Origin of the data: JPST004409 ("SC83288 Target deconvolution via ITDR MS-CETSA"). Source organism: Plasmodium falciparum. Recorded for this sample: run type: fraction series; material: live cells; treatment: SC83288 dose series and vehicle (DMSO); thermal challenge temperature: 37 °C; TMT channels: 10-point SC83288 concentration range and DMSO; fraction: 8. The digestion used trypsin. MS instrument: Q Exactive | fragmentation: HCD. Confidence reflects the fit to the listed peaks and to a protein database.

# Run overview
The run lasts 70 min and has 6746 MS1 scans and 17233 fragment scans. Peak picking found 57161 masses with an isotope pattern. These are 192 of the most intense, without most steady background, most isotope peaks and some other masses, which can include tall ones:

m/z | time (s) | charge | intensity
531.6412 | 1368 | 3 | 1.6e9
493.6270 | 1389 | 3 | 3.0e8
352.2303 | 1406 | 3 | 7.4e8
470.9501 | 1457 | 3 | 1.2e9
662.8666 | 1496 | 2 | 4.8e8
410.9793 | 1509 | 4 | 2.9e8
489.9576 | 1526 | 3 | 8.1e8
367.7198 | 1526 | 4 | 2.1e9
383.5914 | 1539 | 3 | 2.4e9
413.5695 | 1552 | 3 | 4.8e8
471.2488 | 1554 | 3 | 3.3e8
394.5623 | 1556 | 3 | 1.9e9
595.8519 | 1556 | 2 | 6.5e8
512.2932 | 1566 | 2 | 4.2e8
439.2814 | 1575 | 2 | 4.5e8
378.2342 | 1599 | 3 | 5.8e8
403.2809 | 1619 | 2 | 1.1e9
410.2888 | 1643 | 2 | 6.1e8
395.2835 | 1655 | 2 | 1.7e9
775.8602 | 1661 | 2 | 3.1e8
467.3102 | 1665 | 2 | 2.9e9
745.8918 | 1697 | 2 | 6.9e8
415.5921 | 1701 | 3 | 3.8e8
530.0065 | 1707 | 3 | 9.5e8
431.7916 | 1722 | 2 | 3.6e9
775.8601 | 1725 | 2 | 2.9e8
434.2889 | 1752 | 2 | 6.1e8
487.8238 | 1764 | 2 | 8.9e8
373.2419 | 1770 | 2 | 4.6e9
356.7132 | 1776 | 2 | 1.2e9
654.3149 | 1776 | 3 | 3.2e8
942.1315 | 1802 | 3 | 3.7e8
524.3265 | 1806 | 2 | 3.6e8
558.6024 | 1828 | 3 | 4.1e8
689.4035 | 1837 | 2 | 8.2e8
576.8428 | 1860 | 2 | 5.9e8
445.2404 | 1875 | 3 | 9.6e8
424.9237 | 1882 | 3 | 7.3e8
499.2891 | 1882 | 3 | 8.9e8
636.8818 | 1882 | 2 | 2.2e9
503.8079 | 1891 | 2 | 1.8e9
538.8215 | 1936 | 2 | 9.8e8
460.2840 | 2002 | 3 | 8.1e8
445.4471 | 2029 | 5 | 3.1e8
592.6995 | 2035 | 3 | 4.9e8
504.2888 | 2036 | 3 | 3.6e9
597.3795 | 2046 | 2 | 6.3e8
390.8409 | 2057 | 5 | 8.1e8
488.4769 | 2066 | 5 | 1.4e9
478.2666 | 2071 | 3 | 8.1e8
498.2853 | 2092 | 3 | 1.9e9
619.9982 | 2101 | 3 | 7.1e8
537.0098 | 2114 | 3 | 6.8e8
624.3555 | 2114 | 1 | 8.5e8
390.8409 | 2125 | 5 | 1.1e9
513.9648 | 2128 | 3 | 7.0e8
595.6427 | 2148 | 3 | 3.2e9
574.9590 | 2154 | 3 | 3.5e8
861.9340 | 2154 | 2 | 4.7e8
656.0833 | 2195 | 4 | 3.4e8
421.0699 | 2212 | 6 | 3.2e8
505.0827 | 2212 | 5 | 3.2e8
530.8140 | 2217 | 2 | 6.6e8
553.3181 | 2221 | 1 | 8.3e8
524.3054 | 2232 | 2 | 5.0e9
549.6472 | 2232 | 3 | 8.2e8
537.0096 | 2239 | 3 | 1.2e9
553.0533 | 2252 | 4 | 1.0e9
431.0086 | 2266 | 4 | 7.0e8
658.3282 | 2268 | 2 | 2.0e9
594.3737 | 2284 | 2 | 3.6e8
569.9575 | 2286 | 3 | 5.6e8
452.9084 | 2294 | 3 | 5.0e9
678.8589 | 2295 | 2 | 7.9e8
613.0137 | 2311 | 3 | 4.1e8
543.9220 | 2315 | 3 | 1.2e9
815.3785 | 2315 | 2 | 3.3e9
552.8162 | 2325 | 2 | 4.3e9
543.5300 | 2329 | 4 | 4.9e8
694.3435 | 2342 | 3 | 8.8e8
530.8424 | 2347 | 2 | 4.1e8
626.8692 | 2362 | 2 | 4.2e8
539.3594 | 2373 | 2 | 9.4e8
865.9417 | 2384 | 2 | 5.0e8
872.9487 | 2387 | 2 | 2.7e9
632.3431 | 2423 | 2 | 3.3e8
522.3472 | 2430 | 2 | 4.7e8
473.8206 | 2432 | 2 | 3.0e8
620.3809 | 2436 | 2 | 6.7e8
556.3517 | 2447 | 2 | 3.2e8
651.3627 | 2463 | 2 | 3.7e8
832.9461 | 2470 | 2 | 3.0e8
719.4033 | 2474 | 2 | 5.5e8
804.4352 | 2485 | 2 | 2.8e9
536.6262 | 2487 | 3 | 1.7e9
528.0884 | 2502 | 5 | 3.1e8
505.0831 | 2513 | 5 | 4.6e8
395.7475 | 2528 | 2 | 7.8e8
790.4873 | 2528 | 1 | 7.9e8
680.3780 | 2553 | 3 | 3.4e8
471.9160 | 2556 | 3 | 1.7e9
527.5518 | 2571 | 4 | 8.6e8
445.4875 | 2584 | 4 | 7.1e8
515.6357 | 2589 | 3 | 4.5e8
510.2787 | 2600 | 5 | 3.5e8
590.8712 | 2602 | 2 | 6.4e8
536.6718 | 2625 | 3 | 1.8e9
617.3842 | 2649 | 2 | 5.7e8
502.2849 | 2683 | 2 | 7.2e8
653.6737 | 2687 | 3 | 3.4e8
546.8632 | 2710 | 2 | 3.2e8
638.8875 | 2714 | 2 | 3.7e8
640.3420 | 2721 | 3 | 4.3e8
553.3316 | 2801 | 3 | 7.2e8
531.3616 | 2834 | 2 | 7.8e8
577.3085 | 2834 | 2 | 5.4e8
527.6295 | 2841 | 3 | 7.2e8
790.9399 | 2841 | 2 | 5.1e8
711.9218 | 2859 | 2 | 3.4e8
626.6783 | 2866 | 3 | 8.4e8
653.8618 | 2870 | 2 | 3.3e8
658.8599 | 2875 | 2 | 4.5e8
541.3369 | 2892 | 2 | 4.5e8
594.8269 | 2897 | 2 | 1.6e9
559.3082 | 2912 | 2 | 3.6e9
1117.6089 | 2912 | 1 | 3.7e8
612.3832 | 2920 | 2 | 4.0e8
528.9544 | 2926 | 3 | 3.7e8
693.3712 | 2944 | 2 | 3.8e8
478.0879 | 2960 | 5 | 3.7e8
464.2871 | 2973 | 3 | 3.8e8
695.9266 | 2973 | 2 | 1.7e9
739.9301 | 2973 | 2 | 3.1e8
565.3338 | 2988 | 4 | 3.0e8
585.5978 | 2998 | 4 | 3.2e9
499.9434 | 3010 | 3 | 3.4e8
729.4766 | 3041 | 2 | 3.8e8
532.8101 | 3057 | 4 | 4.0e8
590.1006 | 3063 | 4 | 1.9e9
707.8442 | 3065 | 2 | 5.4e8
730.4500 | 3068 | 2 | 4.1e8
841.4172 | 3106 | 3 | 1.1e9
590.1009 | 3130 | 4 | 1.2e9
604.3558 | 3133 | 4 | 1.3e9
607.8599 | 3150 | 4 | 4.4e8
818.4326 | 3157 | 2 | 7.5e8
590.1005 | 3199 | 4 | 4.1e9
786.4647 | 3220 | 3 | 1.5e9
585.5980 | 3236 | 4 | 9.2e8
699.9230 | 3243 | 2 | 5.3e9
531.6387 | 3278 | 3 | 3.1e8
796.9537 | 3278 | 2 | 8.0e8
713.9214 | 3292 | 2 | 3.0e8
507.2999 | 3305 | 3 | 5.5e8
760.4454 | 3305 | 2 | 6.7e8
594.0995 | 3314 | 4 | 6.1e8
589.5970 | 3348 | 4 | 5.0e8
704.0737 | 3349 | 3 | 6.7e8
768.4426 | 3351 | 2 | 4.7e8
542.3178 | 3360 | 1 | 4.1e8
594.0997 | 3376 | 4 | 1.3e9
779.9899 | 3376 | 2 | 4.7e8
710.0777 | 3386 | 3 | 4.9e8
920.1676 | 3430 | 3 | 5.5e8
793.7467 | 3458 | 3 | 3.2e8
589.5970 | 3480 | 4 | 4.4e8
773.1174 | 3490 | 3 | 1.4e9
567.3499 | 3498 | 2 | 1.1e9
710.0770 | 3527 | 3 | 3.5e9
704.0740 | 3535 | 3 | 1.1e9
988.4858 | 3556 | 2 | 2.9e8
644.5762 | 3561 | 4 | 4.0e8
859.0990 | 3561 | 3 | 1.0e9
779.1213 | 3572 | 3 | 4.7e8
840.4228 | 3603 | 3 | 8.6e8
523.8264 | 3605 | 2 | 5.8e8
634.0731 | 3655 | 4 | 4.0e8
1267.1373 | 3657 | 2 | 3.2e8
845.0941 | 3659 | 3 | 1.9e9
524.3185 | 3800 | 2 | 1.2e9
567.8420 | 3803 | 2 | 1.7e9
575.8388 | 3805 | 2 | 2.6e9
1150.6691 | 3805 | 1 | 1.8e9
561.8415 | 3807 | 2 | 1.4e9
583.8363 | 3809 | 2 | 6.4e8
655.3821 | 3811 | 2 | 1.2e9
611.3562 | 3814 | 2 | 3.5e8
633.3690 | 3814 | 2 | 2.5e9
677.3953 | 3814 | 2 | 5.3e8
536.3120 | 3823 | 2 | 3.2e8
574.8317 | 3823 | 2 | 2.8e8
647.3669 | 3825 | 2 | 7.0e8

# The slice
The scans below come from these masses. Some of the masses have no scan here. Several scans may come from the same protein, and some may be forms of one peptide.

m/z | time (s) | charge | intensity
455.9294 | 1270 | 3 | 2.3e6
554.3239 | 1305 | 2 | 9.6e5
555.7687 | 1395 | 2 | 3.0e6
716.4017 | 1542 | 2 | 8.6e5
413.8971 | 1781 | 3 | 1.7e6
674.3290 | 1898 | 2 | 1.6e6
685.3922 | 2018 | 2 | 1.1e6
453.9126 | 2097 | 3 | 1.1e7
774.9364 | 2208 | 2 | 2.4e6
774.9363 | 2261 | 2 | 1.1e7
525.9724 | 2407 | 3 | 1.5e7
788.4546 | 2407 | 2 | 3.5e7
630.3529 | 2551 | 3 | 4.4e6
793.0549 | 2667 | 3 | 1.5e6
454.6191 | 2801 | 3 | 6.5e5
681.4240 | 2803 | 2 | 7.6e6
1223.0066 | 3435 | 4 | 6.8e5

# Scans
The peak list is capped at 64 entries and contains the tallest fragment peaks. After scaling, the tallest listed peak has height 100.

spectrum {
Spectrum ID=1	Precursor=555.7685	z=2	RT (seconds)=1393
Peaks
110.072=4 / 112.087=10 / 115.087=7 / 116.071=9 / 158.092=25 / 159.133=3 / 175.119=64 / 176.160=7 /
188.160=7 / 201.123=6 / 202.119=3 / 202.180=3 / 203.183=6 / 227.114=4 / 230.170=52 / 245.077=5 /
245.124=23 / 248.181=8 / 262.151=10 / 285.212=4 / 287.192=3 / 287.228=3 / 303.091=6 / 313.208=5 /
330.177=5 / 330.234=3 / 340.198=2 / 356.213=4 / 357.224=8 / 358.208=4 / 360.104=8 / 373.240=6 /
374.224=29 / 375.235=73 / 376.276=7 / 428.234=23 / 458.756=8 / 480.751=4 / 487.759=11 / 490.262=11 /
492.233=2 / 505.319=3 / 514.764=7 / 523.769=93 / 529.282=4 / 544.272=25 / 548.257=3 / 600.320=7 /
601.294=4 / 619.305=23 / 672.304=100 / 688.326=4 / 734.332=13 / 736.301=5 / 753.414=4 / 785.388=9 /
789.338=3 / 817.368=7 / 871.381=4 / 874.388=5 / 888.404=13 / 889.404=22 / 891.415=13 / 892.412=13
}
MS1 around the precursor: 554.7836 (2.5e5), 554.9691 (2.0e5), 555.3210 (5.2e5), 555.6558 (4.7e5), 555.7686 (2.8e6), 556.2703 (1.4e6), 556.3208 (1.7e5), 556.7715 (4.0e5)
Top candidate: [+229.1629]-M[+15.9949]DEDISR
ID confidence: 99%
Source protein: 40S ribosomal protein S10, putative (PF3D7_0719700, Q8IBQ5)
Peak labels: 672.304 -> b4-CH4SO, 523.769 -> p-CH4SO^2+, 375.235 -> y3, 175.119 -> y1, 230.170 -> tag ion, 158.092 -> y1-NH3, 428.234 -> b2-CH4SO, 619.305 -> y5, 245.124 -> y2-NH3, 734.332 -> y6, 490.262 -> y4, 112.087 -> imm. R-NH3, 262.151 -> y2, 785.388 -> b5-CH4SO, 357.224 -> y3-H2O, 360.104 -> DED internal, 736.301 -> b4, 601.294 -> y5-H2O, 358.208 -> y3-NH3, 492.233 -> b2

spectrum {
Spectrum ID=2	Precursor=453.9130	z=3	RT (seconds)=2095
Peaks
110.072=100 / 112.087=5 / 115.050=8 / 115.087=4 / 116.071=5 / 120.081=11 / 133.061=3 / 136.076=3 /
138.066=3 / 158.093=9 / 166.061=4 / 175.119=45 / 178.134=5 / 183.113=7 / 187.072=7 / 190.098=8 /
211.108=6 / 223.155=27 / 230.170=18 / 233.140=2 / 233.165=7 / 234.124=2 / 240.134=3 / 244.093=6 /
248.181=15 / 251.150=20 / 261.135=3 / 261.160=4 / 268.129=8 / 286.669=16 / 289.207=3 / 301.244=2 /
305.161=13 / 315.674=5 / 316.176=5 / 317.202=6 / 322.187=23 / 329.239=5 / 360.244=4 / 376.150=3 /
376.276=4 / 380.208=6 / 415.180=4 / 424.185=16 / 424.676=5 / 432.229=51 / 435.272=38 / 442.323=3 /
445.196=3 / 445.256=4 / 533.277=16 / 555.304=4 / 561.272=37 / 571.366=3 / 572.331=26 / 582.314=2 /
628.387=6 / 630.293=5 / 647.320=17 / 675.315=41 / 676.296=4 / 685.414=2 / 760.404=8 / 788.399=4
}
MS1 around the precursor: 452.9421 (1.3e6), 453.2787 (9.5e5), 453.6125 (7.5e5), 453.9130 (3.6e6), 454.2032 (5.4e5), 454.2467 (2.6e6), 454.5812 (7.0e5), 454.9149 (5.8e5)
Top candidate: [+229.1629]-SDENIHIFR
ID confidence: 99%
Source protein: Antigen 332, DBL-like protein (PF3D7_1149000, Q8IHN4)
Peak labels: 110.072 -> imm. H, 432.229 -> b2, 175.119 -> y1, 675.315 -> b4, 435.272 -> y3, 561.272 -> b3, 223.155 -> IH-CO internal, 572.331 -> y4, 322.187 -> y2, 251.150 -> IH internal, 230.170 -> tag ion, 647.320 -> a4, 286.669 -> y4^2+, 533.277 -> a3, 305.161 -> y2-NH3, 120.081 -> imm. F, 158.093 -> y1-NH3, 760.404 -> a5, 233.165 -> IF-CO internal, 317.202 -> b1, 244.093 -> EN internal, 112.087 -> imm. R-NH3, 788.399 -> b5, 555.304 -> y4-NH3, 261.160 -> IF internal, 289.207 -> a1, 685.414 -> y5

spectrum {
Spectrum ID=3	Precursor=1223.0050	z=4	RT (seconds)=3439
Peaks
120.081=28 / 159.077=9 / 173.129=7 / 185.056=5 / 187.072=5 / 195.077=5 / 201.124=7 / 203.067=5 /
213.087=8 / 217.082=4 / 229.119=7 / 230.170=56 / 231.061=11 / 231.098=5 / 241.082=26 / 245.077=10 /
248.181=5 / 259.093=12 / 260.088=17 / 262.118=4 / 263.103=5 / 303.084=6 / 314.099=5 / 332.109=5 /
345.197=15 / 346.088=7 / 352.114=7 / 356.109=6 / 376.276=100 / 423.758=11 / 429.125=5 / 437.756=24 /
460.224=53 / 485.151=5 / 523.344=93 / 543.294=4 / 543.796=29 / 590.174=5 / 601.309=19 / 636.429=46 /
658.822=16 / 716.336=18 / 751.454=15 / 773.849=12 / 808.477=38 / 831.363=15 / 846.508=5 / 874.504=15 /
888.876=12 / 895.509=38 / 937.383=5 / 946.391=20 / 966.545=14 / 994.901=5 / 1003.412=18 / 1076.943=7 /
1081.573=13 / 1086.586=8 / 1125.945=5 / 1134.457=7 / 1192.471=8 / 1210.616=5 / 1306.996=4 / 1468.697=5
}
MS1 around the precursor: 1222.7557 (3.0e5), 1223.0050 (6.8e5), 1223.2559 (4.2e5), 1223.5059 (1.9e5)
Top candidate: [+229.1629]-DDGK[+229.1629]PDDDDDDDDNFDDDDNFDDDTVEEEDASGDLFK[+229.1629] picked at isotope +2
ID confidence: 90%
Other contenders: [+229.1629]-DDGK[+229.1629]PDDDDDDDDNFDDDDN[+0.9840]FDDDTVEEEDASGDLFK[+229.1629] picked at isotope +1 (confidence 5%)
The extra dalton could be deamidation or an isotope peak.
Source protein: Exp-2 protein (Exp-2, O61141)
Peak labels for the first candidate: 376.276 -> y1, 523.344 -> y2, 230.170 -> tag ion, 460.224 -> b2, 636.429 -> y3, 808.477 -> y5, 895.509 -> y6, 543.796 -> b6^2+, 120.081 -> imm. F, 241.082 -> EE-H2O internal, 437.756 -> b4^2+, 946.391 -> b13^2+, 601.309 -> b7^2+, 716.336 -> b9^2+, 1003.412 -> b14^2+, 260.088 -> SGD internal, 658.822 -> b8^2+, 874.504 -> b4, 751.454 -> y4, 831.363 -> b11^2+, 345.197 -> b1, 966.545 -> y7, 1081.573 -> y8, 888.876 -> b12^2+, 259.093 -> EE internal, 773.849 -> b10^2+, 231.061 -> DD internal, 245.077 -> ED internal, 159.077 -> AS internal, 1086.586 -> b6, 213.087 -> PD internal, 201.124 -> TV internal, 173.129 -> TV-CO internal, 229.119 -> VE internal, 1076.943 -> b15^2+, 1134.457 -> b16^2+, 346.088 -> DDD internal, 1468.697 -> y11, 846.508 -> a4, 937.383 -> b13-H2O^2+, 994.901 -> b14-NH3^2+, 332.109 -> DDT internal, 231.098 -> EE-CO internal, 1210.616 -> y9, 203.067 -> DD-CO internal, 314.099 -> DDT-H2O internal, 1125.945 -> b16-NH3^2+, 263.103 -> FD internal, 187.072 -> DA internal, 1306.996 -> b19^2+, 262.118 -> NF internal, 217.082 -> DT internal

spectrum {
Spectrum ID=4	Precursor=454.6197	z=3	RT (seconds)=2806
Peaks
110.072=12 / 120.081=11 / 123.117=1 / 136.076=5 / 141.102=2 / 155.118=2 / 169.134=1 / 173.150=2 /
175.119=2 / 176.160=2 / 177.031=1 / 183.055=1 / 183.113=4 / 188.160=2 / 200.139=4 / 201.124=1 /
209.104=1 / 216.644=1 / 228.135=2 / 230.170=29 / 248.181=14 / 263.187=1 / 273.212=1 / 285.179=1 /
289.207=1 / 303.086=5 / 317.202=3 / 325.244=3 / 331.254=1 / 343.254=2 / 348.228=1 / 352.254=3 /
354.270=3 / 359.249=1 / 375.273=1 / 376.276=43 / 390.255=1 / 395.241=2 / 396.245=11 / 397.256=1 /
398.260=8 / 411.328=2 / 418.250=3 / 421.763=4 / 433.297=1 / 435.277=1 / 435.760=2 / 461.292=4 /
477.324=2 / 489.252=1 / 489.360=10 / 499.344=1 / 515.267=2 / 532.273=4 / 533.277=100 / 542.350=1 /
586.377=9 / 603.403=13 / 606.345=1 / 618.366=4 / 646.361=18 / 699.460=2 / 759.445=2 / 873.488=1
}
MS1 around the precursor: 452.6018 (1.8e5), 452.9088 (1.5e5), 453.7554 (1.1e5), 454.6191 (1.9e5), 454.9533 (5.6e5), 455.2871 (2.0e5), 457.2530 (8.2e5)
Top candidate: [+229.1629]-STDILNIK[+229.1629]
ID confidence: 99%
Source protein: Ubiquitin-like protein, putative (PF3D7_1132000, Q8II45)
Peak labels: 533.277 -> b3, 376.276 -> y1, 230.170 -> tag ion, 646.361 -> b4, 603.403 -> y3, 489.360 -> y2, 586.377 -> y3-NH3, 200.139 -> LN-CO internal, 618.366 -> a4, 418.250 -> b2, 317.202 -> b1, 759.445 -> b5, 699.460 -> y4-NH3, 515.267 -> b3-H2O, 228.135 -> LN internal, 289.207 -> a1, 873.488 -> b6, 359.249 -> y1-NH3, 390.255 -> a2

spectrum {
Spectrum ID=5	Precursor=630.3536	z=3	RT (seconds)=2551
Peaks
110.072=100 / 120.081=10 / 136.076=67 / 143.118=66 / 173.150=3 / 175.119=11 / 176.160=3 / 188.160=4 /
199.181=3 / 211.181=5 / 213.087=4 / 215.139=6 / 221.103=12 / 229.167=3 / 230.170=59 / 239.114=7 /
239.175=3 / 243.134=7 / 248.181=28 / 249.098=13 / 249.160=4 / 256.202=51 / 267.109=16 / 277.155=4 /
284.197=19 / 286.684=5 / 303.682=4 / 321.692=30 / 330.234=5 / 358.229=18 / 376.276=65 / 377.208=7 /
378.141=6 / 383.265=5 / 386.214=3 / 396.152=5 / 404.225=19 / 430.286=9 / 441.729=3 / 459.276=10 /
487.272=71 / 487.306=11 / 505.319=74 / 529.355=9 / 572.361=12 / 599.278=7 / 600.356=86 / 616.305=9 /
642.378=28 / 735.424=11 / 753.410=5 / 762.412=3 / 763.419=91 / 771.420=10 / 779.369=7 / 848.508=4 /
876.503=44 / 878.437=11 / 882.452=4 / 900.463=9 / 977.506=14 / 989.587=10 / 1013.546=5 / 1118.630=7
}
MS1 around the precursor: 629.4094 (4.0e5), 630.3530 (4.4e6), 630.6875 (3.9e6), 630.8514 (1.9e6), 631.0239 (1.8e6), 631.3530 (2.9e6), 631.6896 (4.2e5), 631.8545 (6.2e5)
Top candidate: [+229.1629]-QEIYLLEEHEK[+229.1629]
ID confidence: 99%
Source protein: RNA helicase (PF3D7_1445900, Q8IL13)
Peak labels: 110.072 -> imm. H, 763.419 -> b4, 600.356 -> b3, 505.319 -> y2, 487.272 -> b2, 136.076 -> imm. Y, 376.276 -> y1, 230.170 -> tag ion, 876.503 -> b5, 321.692 -> y3^2+, 642.378 -> y3, 358.229 -> b1, 267.109 -> EH internal, 249.098 -> EH-H2O internal, 572.361 -> a3, 735.424 -> a4, 487.306 -> y2-H2O, 989.587 -> b6, 459.276 -> a2, 771.420 -> y4, 900.463 -> y5, 1118.630 -> b7, 377.208 -> y4-H2O^2+, 243.134 -> EI internal, 239.114 -> EH-CO internal, 215.139 -> EI-CO internal, 378.141 -> EEH-H2O internal, 1013.546 -> y6, 753.410 -> y4-H2O, 396.152 -> EEH internal, 330.234 -> a1, 277.155 -> IY internal, 848.508 -> a5, 249.160 -> IY-CO internal, 882.452 -> y5-H2O, 441.729 -> y5-H2O^2+, 386.214 -> y4^2+

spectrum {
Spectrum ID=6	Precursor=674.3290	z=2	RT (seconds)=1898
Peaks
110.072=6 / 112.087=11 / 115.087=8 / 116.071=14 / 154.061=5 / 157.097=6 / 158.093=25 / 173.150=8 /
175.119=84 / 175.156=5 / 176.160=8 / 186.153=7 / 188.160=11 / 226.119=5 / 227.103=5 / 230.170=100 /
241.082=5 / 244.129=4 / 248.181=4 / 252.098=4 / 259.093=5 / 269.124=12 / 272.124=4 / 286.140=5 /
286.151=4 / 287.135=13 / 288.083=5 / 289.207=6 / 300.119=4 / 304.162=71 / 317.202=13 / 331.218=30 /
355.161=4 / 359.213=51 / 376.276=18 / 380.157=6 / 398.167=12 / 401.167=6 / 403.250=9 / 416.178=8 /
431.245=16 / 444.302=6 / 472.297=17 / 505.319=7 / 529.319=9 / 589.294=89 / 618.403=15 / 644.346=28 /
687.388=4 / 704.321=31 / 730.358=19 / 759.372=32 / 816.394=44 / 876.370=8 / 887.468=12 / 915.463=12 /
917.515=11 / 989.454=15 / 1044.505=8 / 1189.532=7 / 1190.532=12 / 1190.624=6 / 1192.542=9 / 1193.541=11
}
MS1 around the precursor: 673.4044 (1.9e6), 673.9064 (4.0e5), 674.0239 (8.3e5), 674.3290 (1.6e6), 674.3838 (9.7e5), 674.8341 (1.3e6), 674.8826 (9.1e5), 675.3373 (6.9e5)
Top candidate: [+229.1629]-ELGDDGVEER
ID confidence: 90%
Source protein: Antigen 332, DBL-like protein (PF3D7_1149000, Q8IHN4)
Peak labels: 230.170 -> tag ion, 589.294 -> y5, 175.119 -> y1, 304.162 -> y2, 359.213 -> b1, 816.394 -> b6, 759.372 -> b5, 704.321 -> y6, 331.218 -> a1, 644.346 -> b4, 158.093 -> y1-NH3, 472.297 -> b2, 989.454 -> y9, 287.135 -> y2-NH3, 887.468 -> a7, 915.463 -> b7, 112.087 -> imm. R-NH3, 529.319 -> b3, 416.178 -> y3-NH3, 1044.505 -> b8, 876.370 -> y8, 444.302 -> a2, 157.097 -> GV internal, 401.167 -> LGDD internal, 286.140 -> LGD internal, 241.082 -> EE-H2O internal, 259.093 -> EE internal, 288.083 -> GDD internal, 272.124 -> DGV internal, 286.151 -> y2-H2O

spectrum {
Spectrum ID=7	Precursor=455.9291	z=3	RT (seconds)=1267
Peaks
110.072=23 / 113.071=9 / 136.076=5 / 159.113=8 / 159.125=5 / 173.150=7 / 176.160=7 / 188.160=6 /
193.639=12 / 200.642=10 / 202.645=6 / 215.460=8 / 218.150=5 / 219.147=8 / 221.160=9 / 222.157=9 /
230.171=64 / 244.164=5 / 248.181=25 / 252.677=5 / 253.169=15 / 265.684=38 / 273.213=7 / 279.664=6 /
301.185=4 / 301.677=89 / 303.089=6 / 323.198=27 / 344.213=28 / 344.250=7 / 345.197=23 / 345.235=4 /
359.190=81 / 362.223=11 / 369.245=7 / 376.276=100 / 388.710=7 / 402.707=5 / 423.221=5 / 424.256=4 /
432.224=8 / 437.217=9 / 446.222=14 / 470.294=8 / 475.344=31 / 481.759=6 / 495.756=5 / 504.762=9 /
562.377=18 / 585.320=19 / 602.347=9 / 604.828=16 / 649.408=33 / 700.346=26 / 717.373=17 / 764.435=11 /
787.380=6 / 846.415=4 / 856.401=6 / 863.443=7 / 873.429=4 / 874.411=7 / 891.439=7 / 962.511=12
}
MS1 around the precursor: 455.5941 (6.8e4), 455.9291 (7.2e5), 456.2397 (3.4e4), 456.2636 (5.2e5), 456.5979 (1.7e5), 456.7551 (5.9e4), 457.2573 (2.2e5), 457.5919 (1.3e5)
Top candidate: [+229.1629]-RTDDSSVK[+229.1629]
ID confidence: 99%
Source protein: Protein transport protein SEC23 (pfsec23, Q8IB60)
Peak labels: 376.276 -> y1, 301.677 -> b3^2+, 359.190 -> b4^2+, 230.171 -> tag ion, 649.408 -> y4, 475.344 -> y2, 700.346 -> b4-NH3, 585.320 -> b3-NH3, 562.377 -> y3, 717.373 -> b4, 446.222 -> b6^2+, 193.639 -> b1^2+, 764.435 -> y5, 437.217 -> b6-H2O^2+, 602.347 -> b3, 470.294 -> b2-NH3, 891.439 -> b6, 863.443 -> a6, 874.411 -> b6-NH3, 787.380 -> b5-NH3, 402.707 -> b5^2+, 244.164 -> b2^2+, 495.756 -> b7^2+, 873.429 -> b6-H2O

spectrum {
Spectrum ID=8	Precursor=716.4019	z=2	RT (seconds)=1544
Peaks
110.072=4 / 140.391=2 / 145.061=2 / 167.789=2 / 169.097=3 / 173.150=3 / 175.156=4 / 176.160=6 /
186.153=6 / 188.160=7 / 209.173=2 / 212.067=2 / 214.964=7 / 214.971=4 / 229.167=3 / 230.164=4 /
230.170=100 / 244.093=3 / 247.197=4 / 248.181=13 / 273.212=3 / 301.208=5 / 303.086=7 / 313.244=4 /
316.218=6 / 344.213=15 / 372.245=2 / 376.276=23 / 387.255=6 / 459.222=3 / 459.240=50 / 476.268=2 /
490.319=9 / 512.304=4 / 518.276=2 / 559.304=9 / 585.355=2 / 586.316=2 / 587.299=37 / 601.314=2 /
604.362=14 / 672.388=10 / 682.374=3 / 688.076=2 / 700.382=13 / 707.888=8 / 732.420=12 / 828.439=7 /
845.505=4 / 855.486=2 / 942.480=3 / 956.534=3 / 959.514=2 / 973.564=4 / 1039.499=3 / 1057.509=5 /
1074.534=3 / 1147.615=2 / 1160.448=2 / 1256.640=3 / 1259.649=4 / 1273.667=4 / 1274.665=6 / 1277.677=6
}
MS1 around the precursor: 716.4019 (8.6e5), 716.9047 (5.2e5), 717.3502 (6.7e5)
Top candidate: [+229.1629]-NDQIQNNK[+229.1629]
ID confidence: 98%
Source protein: Polyadenylation factor subunit 2, putative (PF3D7_1241100, Q8I518)
Peak labels: 230.170 -> tag ion, 459.240 -> b2, 587.299 -> b3, 376.276 -> y1, 344.213 -> b1, 604.362 -> y3, 700.382 -> b4, 732.420 -> y4, 672.388 -> a4, 559.304 -> a3, 490.319 -> y2, 707.888 -> p-NH3^2+, 828.439 -> b5, 316.218 -> a1, 845.505 -> y5, 973.564 -> y6, 942.480 -> b6, 956.534 -> y6-NH3, 244.093 -> DQ internal, 682.374 -> b4-H2O, 1039.499 -> b7-NH3

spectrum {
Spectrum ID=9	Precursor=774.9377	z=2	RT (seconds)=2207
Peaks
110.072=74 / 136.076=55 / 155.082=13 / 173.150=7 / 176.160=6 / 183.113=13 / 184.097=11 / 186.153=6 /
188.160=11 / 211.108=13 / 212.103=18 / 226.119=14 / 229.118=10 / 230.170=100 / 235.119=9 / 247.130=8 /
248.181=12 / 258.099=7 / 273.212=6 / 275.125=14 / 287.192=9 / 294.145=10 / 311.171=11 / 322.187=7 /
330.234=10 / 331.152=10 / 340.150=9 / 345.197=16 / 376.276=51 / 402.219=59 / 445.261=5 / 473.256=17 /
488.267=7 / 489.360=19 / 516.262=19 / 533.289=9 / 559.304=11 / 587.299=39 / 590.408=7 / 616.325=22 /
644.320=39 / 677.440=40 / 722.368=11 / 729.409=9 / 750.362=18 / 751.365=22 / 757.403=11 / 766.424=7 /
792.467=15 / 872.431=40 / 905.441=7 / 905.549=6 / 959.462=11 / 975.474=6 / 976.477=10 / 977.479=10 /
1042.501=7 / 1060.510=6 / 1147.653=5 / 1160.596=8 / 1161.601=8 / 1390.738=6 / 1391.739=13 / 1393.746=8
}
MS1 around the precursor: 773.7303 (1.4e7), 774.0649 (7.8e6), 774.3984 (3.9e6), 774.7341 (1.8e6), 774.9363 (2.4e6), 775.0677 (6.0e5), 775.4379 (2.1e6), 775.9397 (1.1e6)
Top candidate: [+229.1629]-GN[+0.9840]NQIDSTLK[+229.1629]
ID confidence: 99%
Source protein: Merozoite surface protein 3 (MSP-3, A0A7D5SLX5)
Peak labels: 230.170 -> tag ion, 402.219 -> b2, 376.276 -> y1, 872.431 -> b6, 677.440 -> y4, 644.320 -> b4, 616.325 -> a4, 516.262 -> b3, 489.360 -> y2, 792.467 -> y5, 959.462 -> b7, 757.403 -> b5, 287.192 -> b1, 729.409 -> a5, 1042.501 -> b8-H2O, 766.424 -> p-NH3^2+, 590.408 -> y3, 488.267 -> a3, 905.549 -> y6, 1060.510 -> b8, 1147.653 -> y8

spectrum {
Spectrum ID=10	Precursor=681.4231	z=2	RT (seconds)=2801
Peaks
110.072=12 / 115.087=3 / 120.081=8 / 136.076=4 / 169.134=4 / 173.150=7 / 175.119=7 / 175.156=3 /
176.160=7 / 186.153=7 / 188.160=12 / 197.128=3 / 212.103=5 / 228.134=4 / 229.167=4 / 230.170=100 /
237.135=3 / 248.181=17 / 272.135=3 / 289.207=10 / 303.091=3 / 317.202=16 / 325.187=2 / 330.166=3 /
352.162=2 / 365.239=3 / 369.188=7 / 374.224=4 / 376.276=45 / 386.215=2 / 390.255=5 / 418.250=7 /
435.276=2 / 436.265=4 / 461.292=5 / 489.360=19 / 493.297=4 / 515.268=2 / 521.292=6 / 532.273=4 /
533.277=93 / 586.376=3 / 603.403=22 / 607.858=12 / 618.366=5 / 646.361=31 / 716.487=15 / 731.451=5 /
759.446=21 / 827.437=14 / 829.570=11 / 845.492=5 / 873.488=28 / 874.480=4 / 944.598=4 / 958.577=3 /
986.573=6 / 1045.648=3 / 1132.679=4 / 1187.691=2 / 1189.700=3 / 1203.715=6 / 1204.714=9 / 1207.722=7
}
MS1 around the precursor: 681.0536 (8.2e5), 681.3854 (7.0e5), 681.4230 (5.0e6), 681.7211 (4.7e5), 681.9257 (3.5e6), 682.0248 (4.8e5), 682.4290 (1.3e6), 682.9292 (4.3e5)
Same neutral mass as scan 4, in a different charge state and at about the same time. Recurring here: that scan's b2, b3, b4, b5, b6, y1, y2 and y3.
Top candidate: [+229.1629]-STDILNIK[+229.1629]
ID confidence: 99%
Source protein: Ubiquitin-like protein, putative (PF3D7_1132000, Q8II45)
Peak labels: 230.170 -> tag ion, 533.277 -> b3, 376.276 -> y1, 646.361 -> b4, 873.488 -> b6, 603.403 -> y3, 759.446 -> b5, 489.360 -> y2, 317.202 -> b1, 716.487 -> y4, 829.570 -> y5, 289.207 -> a1, 418.250 -> b2, 986.573 -> b7, 845.492 -> a6, 390.255 -> a2, 731.451 -> a5, 618.366 -> a4, 228.134 -> LN internal, 944.598 -> y6, 1045.648 -> y7, 958.577 -> a7, 586.376 -> y3-NH3, 330.166 -> TDI internal, 515.268 -> b3-H2O

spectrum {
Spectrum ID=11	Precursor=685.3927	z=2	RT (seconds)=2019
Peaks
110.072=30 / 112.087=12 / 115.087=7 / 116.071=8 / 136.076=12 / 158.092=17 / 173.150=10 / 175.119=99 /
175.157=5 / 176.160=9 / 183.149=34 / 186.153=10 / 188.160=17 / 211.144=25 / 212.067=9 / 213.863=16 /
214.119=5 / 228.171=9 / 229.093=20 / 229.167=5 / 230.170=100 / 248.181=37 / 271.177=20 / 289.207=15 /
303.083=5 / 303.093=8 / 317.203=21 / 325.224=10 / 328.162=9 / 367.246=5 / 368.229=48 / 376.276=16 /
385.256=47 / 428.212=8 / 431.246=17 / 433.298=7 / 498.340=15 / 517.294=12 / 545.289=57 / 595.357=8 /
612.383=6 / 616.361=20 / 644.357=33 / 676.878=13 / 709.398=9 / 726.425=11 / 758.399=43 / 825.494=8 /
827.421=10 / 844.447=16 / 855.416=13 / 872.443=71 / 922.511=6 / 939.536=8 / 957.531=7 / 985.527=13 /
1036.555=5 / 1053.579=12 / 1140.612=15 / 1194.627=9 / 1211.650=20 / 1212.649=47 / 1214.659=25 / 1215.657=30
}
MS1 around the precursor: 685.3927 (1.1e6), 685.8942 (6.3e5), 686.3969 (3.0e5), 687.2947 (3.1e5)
Top candidate: [+229.1629]-SNNVNNIPLR
ID confidence: 99%
Source protein: RNA helicase (PF3D7_1445900, Q8IL13)
Peak labels: 230.170 -> tag ion, 175.119 -> y1, 872.443 -> b6, 545.289 -> b3, 368.229 -> y3-NH3, 385.256 -> y3, 758.399 -> b5, 183.149 -> IP-CO internal, 644.357 -> b4, 211.144 -> IP internal, 317.203 -> b1, 229.093 -> NN internal, 271.177 -> y2-NH3, 616.361 -> a4, 158.092 -> y1-NH3, 431.246 -> b2, 844.447 -> a6, 289.207 -> a1, 498.340 -> y4, 855.416 -> b6-NH3, 985.527 -> b7, 676.878 -> p-NH3^2+, 517.294 -> a3, 1053.579 -> y9, 112.087 -> imm. R-NH3, 726.425 -> y6, 709.398 -> y6-NH3, 328.162 -> NNV internal, 825.494 -> y7, 939.536 -> y8, 595.357 -> y5-NH3, 957.531 -> a7, 922.511 -> y8-NH3, 612.383 -> y5, 214.119 -> NV internal, 1036.555 -> y9-NH3, 367.246 -> y3-H2O

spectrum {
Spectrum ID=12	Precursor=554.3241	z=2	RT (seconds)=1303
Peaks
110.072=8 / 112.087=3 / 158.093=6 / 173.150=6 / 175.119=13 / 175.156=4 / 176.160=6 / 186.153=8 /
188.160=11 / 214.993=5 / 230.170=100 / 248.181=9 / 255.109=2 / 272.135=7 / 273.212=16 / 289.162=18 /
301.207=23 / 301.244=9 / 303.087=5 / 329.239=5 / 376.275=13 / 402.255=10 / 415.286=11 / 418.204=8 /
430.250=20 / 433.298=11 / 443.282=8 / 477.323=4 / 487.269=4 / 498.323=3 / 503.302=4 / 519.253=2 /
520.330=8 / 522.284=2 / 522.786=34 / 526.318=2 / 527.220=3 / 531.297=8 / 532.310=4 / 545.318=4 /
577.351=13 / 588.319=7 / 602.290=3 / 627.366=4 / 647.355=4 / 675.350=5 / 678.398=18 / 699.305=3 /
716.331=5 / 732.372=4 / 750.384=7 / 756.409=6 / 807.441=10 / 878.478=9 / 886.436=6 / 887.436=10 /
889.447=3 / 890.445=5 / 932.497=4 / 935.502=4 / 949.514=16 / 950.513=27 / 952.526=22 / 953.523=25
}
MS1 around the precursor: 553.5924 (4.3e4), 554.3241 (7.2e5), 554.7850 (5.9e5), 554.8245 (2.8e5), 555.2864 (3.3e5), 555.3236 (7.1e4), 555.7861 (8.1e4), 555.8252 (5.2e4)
Top candidate: [+229.1629]-AETGSGK[+229.1629]
ID confidence: 99%
Source protein: RNA helicase (PF3D7_1445900, Q8IL13)
Peak labels: 230.170 -> tag ion, 301.207 -> b1, 430.250 -> b2, 678.398 -> y5, 273.212 -> a1, 376.275 -> y1, 577.351 -> y4, 433.298 -> y2, 415.286 -> y2-H2O, 807.441 -> y6, 402.255 -> a2, 531.297 -> b3, 520.330 -> y3, 588.319 -> b4, 675.350 -> b5, 503.302 -> a3, 732.372 -> b6, 647.355 -> a5, 545.318 -> p-H2O^2+

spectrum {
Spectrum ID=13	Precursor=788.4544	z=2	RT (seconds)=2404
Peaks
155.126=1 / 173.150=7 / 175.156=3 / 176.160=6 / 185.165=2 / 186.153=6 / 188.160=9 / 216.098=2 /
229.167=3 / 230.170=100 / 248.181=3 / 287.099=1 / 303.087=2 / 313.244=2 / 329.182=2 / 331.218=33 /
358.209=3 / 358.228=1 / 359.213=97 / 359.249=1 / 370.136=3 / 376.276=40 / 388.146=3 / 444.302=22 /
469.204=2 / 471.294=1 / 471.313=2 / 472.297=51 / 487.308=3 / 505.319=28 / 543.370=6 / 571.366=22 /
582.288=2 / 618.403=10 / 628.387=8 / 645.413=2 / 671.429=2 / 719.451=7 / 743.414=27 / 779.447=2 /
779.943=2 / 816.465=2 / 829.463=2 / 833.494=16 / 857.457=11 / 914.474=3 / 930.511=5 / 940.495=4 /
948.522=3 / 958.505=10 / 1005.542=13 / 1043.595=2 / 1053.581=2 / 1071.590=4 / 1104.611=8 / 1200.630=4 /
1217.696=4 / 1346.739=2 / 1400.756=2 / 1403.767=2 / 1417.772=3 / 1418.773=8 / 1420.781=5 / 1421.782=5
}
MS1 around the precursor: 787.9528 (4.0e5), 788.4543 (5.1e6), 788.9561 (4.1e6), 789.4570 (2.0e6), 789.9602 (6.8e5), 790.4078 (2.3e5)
Top candidate: [+229.1629]-EIVGDNTIEK[+229.1629]
ID confidence: 99%
Source protein: Exp-2 protein (Exp-2, O61141)
Peak labels: 230.170 -> tag ion, 359.213 -> b1, 472.297 -> b2, 376.276 -> y1, 331.218 -> a1, 505.319 -> y2, 743.414 -> b5, 571.366 -> b3, 444.302 -> a2, 833.494 -> y5, 1005.542 -> y7, 857.457 -> b6, 618.403 -> y3, 958.505 -> b7, 1104.611 -> y8, 628.387 -> b4, 719.451 -> y4, 543.370 -> a3, 930.511 -> y6-H2O, 1200.630 -> b9, 1217.696 -> y9, 1071.590 -> b8, 940.495 -> b7-H2O, 388.146 -> GDNT internal, 487.308 -> y2-H2O, 948.522 -> y6, 816.465 -> y5-NH3, 779.943 -> p-NH3^2+, 329.182 -> NTI internal, 829.463 -> a6, 216.098 -> NT internal, 1053.581 -> b8-H2O, 779.447 -> p-H2O^2+, 1043.595 -> a8, 359.249 -> y1-NH3, 287.099 -> GDN internal

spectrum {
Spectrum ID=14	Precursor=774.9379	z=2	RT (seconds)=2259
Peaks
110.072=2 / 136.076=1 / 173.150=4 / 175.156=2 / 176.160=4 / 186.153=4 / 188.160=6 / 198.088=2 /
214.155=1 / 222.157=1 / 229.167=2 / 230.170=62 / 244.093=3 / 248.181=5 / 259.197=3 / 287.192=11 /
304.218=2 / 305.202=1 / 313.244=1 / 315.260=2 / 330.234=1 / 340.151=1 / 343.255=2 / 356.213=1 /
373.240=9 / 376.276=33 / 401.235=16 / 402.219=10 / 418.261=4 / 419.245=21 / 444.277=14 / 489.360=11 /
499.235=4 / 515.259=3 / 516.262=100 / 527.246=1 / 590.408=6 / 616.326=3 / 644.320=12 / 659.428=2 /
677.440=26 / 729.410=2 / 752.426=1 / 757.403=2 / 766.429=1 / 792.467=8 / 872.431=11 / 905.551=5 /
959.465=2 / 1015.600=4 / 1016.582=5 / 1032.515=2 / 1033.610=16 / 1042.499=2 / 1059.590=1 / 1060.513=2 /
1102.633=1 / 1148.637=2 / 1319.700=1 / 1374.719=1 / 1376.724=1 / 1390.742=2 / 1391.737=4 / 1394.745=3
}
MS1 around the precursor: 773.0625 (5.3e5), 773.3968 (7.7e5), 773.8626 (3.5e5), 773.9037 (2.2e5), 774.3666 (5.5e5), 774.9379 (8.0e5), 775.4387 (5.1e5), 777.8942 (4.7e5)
Same precursor as scan 9. A modification may sit on another residue here, which would move the fragments between the two sites. The peaks in common include scan 9's b7, b8, y1, y2, y3, y4, y5 and y6.
Top candidate: [+229.1629]-GNN[+0.9840]QIDSTLK[+229.1629]
ID confidence: 99%
Source protein: Merozoite surface protein 3 (MSP-3, A0A7D5SLX5)
Peak labels: 516.262 -> b3, 230.170 -> tag ion, 376.276 -> y1, 677.440 -> y4, 401.235 -> b2, 1033.610 -> y7, 444.277 -> y6-H2O^2+, 644.320 -> b4, 489.360 -> y2, 287.192 -> b1, 872.431 -> b6, 373.240 -> a2, 792.467 -> y5, 590.408 -> y3, 1016.582 -> y7-NH3, 905.551 -> y6, 1015.600 -> y7-H2O, 499.235 -> b3-NH3, 259.197 -> a1, 244.093 -> N[+0.9840]Q internal, 616.326 -> a4, 1148.637 -> y8, 757.403 -> b5, 659.428 -> y4-H2O, 959.465 -> b7, 729.410 -> a5, 1060.513 -> b8, 1032.515 -> a8, 1042.499 -> b8-H2O, 766.429 -> p-NH3^2+

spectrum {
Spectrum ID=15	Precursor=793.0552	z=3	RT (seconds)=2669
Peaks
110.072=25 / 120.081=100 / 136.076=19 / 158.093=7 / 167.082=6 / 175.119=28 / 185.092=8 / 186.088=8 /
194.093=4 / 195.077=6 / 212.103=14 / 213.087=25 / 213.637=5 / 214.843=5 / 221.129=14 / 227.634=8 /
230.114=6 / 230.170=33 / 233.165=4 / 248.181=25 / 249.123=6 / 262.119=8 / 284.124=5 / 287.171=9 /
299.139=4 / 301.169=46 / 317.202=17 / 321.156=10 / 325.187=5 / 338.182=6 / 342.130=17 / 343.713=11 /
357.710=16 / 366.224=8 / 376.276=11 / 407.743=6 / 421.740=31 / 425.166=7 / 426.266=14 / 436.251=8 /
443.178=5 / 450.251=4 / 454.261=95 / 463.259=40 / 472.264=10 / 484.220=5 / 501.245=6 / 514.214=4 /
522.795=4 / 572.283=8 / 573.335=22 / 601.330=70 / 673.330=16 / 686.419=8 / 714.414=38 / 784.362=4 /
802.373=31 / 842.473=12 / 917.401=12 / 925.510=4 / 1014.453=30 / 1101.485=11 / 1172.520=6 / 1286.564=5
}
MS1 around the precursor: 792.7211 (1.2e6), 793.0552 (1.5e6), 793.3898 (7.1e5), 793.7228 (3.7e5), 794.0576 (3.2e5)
Top candidate: [+229.1629]-SHFLQTFNASPDETAYYR picked at isotope +1
ID confidence: 99%
Source protein: Protein transport protein SEC23 (pfsec23, Q8IB60)
Peak labels: 120.081 -> imm. F, 454.261 -> b2, 601.330 -> b3, 301.169 -> b3^2+, 463.259 -> b6-H2O^2+, 714.414 -> b4, 230.170 -> tag ion, 421.740 -> b5^2+, 802.373 -> y6, 1014.453 -> y8, 175.119 -> y1, 110.072 -> imm. H, 213.087 -> PD internal, 573.335 -> a3, 136.076 -> imm. Y, 342.130 -> PDE internal, 317.202 -> b1, 673.330 -> y5, 357.710 -> b4^2+, 426.266 -> a2, 212.103 -> QT-H2O internal, 221.129 -> TF-CO internal, 842.473 -> b5, 917.401 -> y7, 1101.485 -> y9, 472.264 -> b6^2+, 321.156 -> y2-NH3, 436.251 -> b2-H2O, 186.088 -> NA internal, 185.092 -> SP internal, 262.119 -> FN internal, 572.283 -> y4, 227.634 -> b2^2+, 686.419 -> a4, 158.093 -> y1-NH3, 338.182 -> y2, 230.114 -> QT internal, 501.245 -> y3, 249.123 -> TF internal, 167.082 -> SP-H2O internal, 1172.520 -> y10, 484.220 -> y3-NH3, 1286.564 -> y11, 443.178 -> PDET internal, 514.214 -> PDETA internal, 784.362 -> y6-H2O, 925.510 -> b6-H2O

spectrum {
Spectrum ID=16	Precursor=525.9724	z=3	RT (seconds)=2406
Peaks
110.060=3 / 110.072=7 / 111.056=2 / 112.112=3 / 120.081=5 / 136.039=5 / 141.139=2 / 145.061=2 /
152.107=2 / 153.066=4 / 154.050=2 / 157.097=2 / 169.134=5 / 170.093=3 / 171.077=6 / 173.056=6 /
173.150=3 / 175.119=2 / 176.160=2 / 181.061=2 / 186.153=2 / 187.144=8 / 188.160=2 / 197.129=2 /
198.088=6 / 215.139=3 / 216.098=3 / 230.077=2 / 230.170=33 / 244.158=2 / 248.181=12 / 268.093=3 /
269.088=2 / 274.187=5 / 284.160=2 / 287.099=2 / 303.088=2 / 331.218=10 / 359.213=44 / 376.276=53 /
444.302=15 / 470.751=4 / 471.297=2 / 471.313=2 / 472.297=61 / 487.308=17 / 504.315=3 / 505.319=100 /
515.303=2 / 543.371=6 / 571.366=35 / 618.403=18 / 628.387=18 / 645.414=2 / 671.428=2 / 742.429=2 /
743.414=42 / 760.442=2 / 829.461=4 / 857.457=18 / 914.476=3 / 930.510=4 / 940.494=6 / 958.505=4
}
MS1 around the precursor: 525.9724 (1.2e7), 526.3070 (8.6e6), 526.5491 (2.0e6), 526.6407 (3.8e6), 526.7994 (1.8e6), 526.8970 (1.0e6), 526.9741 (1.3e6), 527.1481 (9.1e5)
The same neutral mass as scan 13, in a different charge state and at about the same time. Recurring here: scan 13's b3, b4, b5, b6, b7, y1, y2 and y3.
Top candidate: [+229.1629]-EIVGDNTIEK[+229.1629]
ID confidence: 99%
Source protein: Exp-2 protein (Exp-2, O61141)
Peak labels: 505.319 -> y2, 472.297 -> b2, 376.276 -> y1, 359.213 -> b1, 743.414 -> b5, 571.366 -> b3, 230.170 -> tag ion, 857.457 -> b6, 618.403 -> y3, 628.387 -> b4, 487.308 -> y2-H2O, 444.302 -> a2, 331.218 -> a1, 187.144 -> TI-CO internal, 198.088 -> NT-H2O internal, 940.494 -> b7-H2O, 543.371 -> a3, 173.056 -> GD internal, 930.510 -> y6-H2O, 829.461 -> a6, 958.505 -> b7, 215.139 -> TI internal, 216.098 -> NT internal, 197.129 -> TI-H2O internal, 145.061 -> GD-CO internal, 287.099 -> GDN internal, 230.077 -> DN internal, 157.097 -> VG internal, 244.158 -> y2-H2O^2+

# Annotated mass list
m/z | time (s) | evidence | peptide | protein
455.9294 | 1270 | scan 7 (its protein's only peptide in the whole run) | [+229.1629]-RTDDSSVK[+229.1629] | pfsec23 (rests on one peptide)
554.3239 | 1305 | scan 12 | [+229.1629]-AETGSGK[+229.1629] | RNA helicase (Q8IL13)
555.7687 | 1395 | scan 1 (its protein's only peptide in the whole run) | [+229.1629]-M[+15.9949]DEDISR | 40S ribosomal protein S10, putative (Q8IBQ5) (rests on one peptide)
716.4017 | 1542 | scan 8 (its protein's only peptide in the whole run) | [+229.1629]-NDQIQNNK[+229.1629] | Polyadenylation factor subunit 2, putative (Q8I518) (rests on one peptide)
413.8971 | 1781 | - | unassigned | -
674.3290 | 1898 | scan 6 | [+229.1629]-ELGDDGVEER | Antigen 332, DBL-like protein (Q8IHN4)
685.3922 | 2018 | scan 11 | [+229.1629]-SNNVNNIPLR | RNA helicase (Q8IL13)
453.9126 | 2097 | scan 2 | [+229.1629]-SDENIHIFR | Antigen 332, DBL-like protein (Q8IHN4)
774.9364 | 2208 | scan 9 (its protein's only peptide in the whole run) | [+229.1629]-GN[+0.9840]NQIDSTLK[+229.1629] | MSP-3 (rests on one peptide)
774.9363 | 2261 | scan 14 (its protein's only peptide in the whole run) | [+229.1629]-GNN[+0.9840]QIDSTLK[+229.1629] | MSP-3 (rests on one peptide)
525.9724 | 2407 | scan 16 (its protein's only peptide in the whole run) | [+229.1629]-EIVGDNTIEK[+229.1629] | Exp-2 (rests on one peptide)
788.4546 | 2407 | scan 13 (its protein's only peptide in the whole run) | [+229.1629]-EIVGDNTIEK[+229.1629] | Exp-2 (rests on one peptide)
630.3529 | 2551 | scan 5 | [+229.1629]-QEIYLLEEHEK[+229.1629] | RNA helicase (Q8IL13)
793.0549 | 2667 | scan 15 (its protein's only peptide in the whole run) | [+229.1629]-SHFLQTFNASPDETAYYR picked at isotope +1 | pfsec23 (rests on one peptide)
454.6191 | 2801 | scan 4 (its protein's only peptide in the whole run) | [+229.1629]-STDILNIK[+229.1629] | Ubiquitin-like protein, putative (Q8II45) (rests on one peptide)
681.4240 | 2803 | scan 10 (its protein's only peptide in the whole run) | [+229.1629]-STDILNIK[+229.1629] | Ubiquitin-like protein, putative (Q8II45) (rests on one peptide)
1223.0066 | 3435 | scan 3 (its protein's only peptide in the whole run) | [+229.1629]-DDGK[+229.1629]PDDDDDDDDNFDDDDNFDDDTVEEEDASGDLFK[+229.1629] picked at isotope +2 | Exp-2 (rests on one peptide)

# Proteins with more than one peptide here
- Scans 2 and 6: 2 peptides of Antigen 332, DBL-like protein (PF3D7_1149000, Q8IHN4). These scans cover residues 5125-5134 and 5364-5372 of its 6093 residues.
- Scans 3, 13 and 16: 2 peptides of Exp-2 protein (Exp-2, O61141). These scans cover residues 91-100 and 242-278 of its 283 residues.
- Scans 5, 11 and 12: 3 peptides of RNA helicase (PF3D7_1445900, Q8IL13). These scans cover residues 157-163, 335-345 and 512-521 of its 527 residues.
- Scans 7 and 15: 2 peptides of Protein transport protein SEC23 (pfsec23, Q8IB60). These scans cover residues 42-49 and 578-595 of its 759 residues.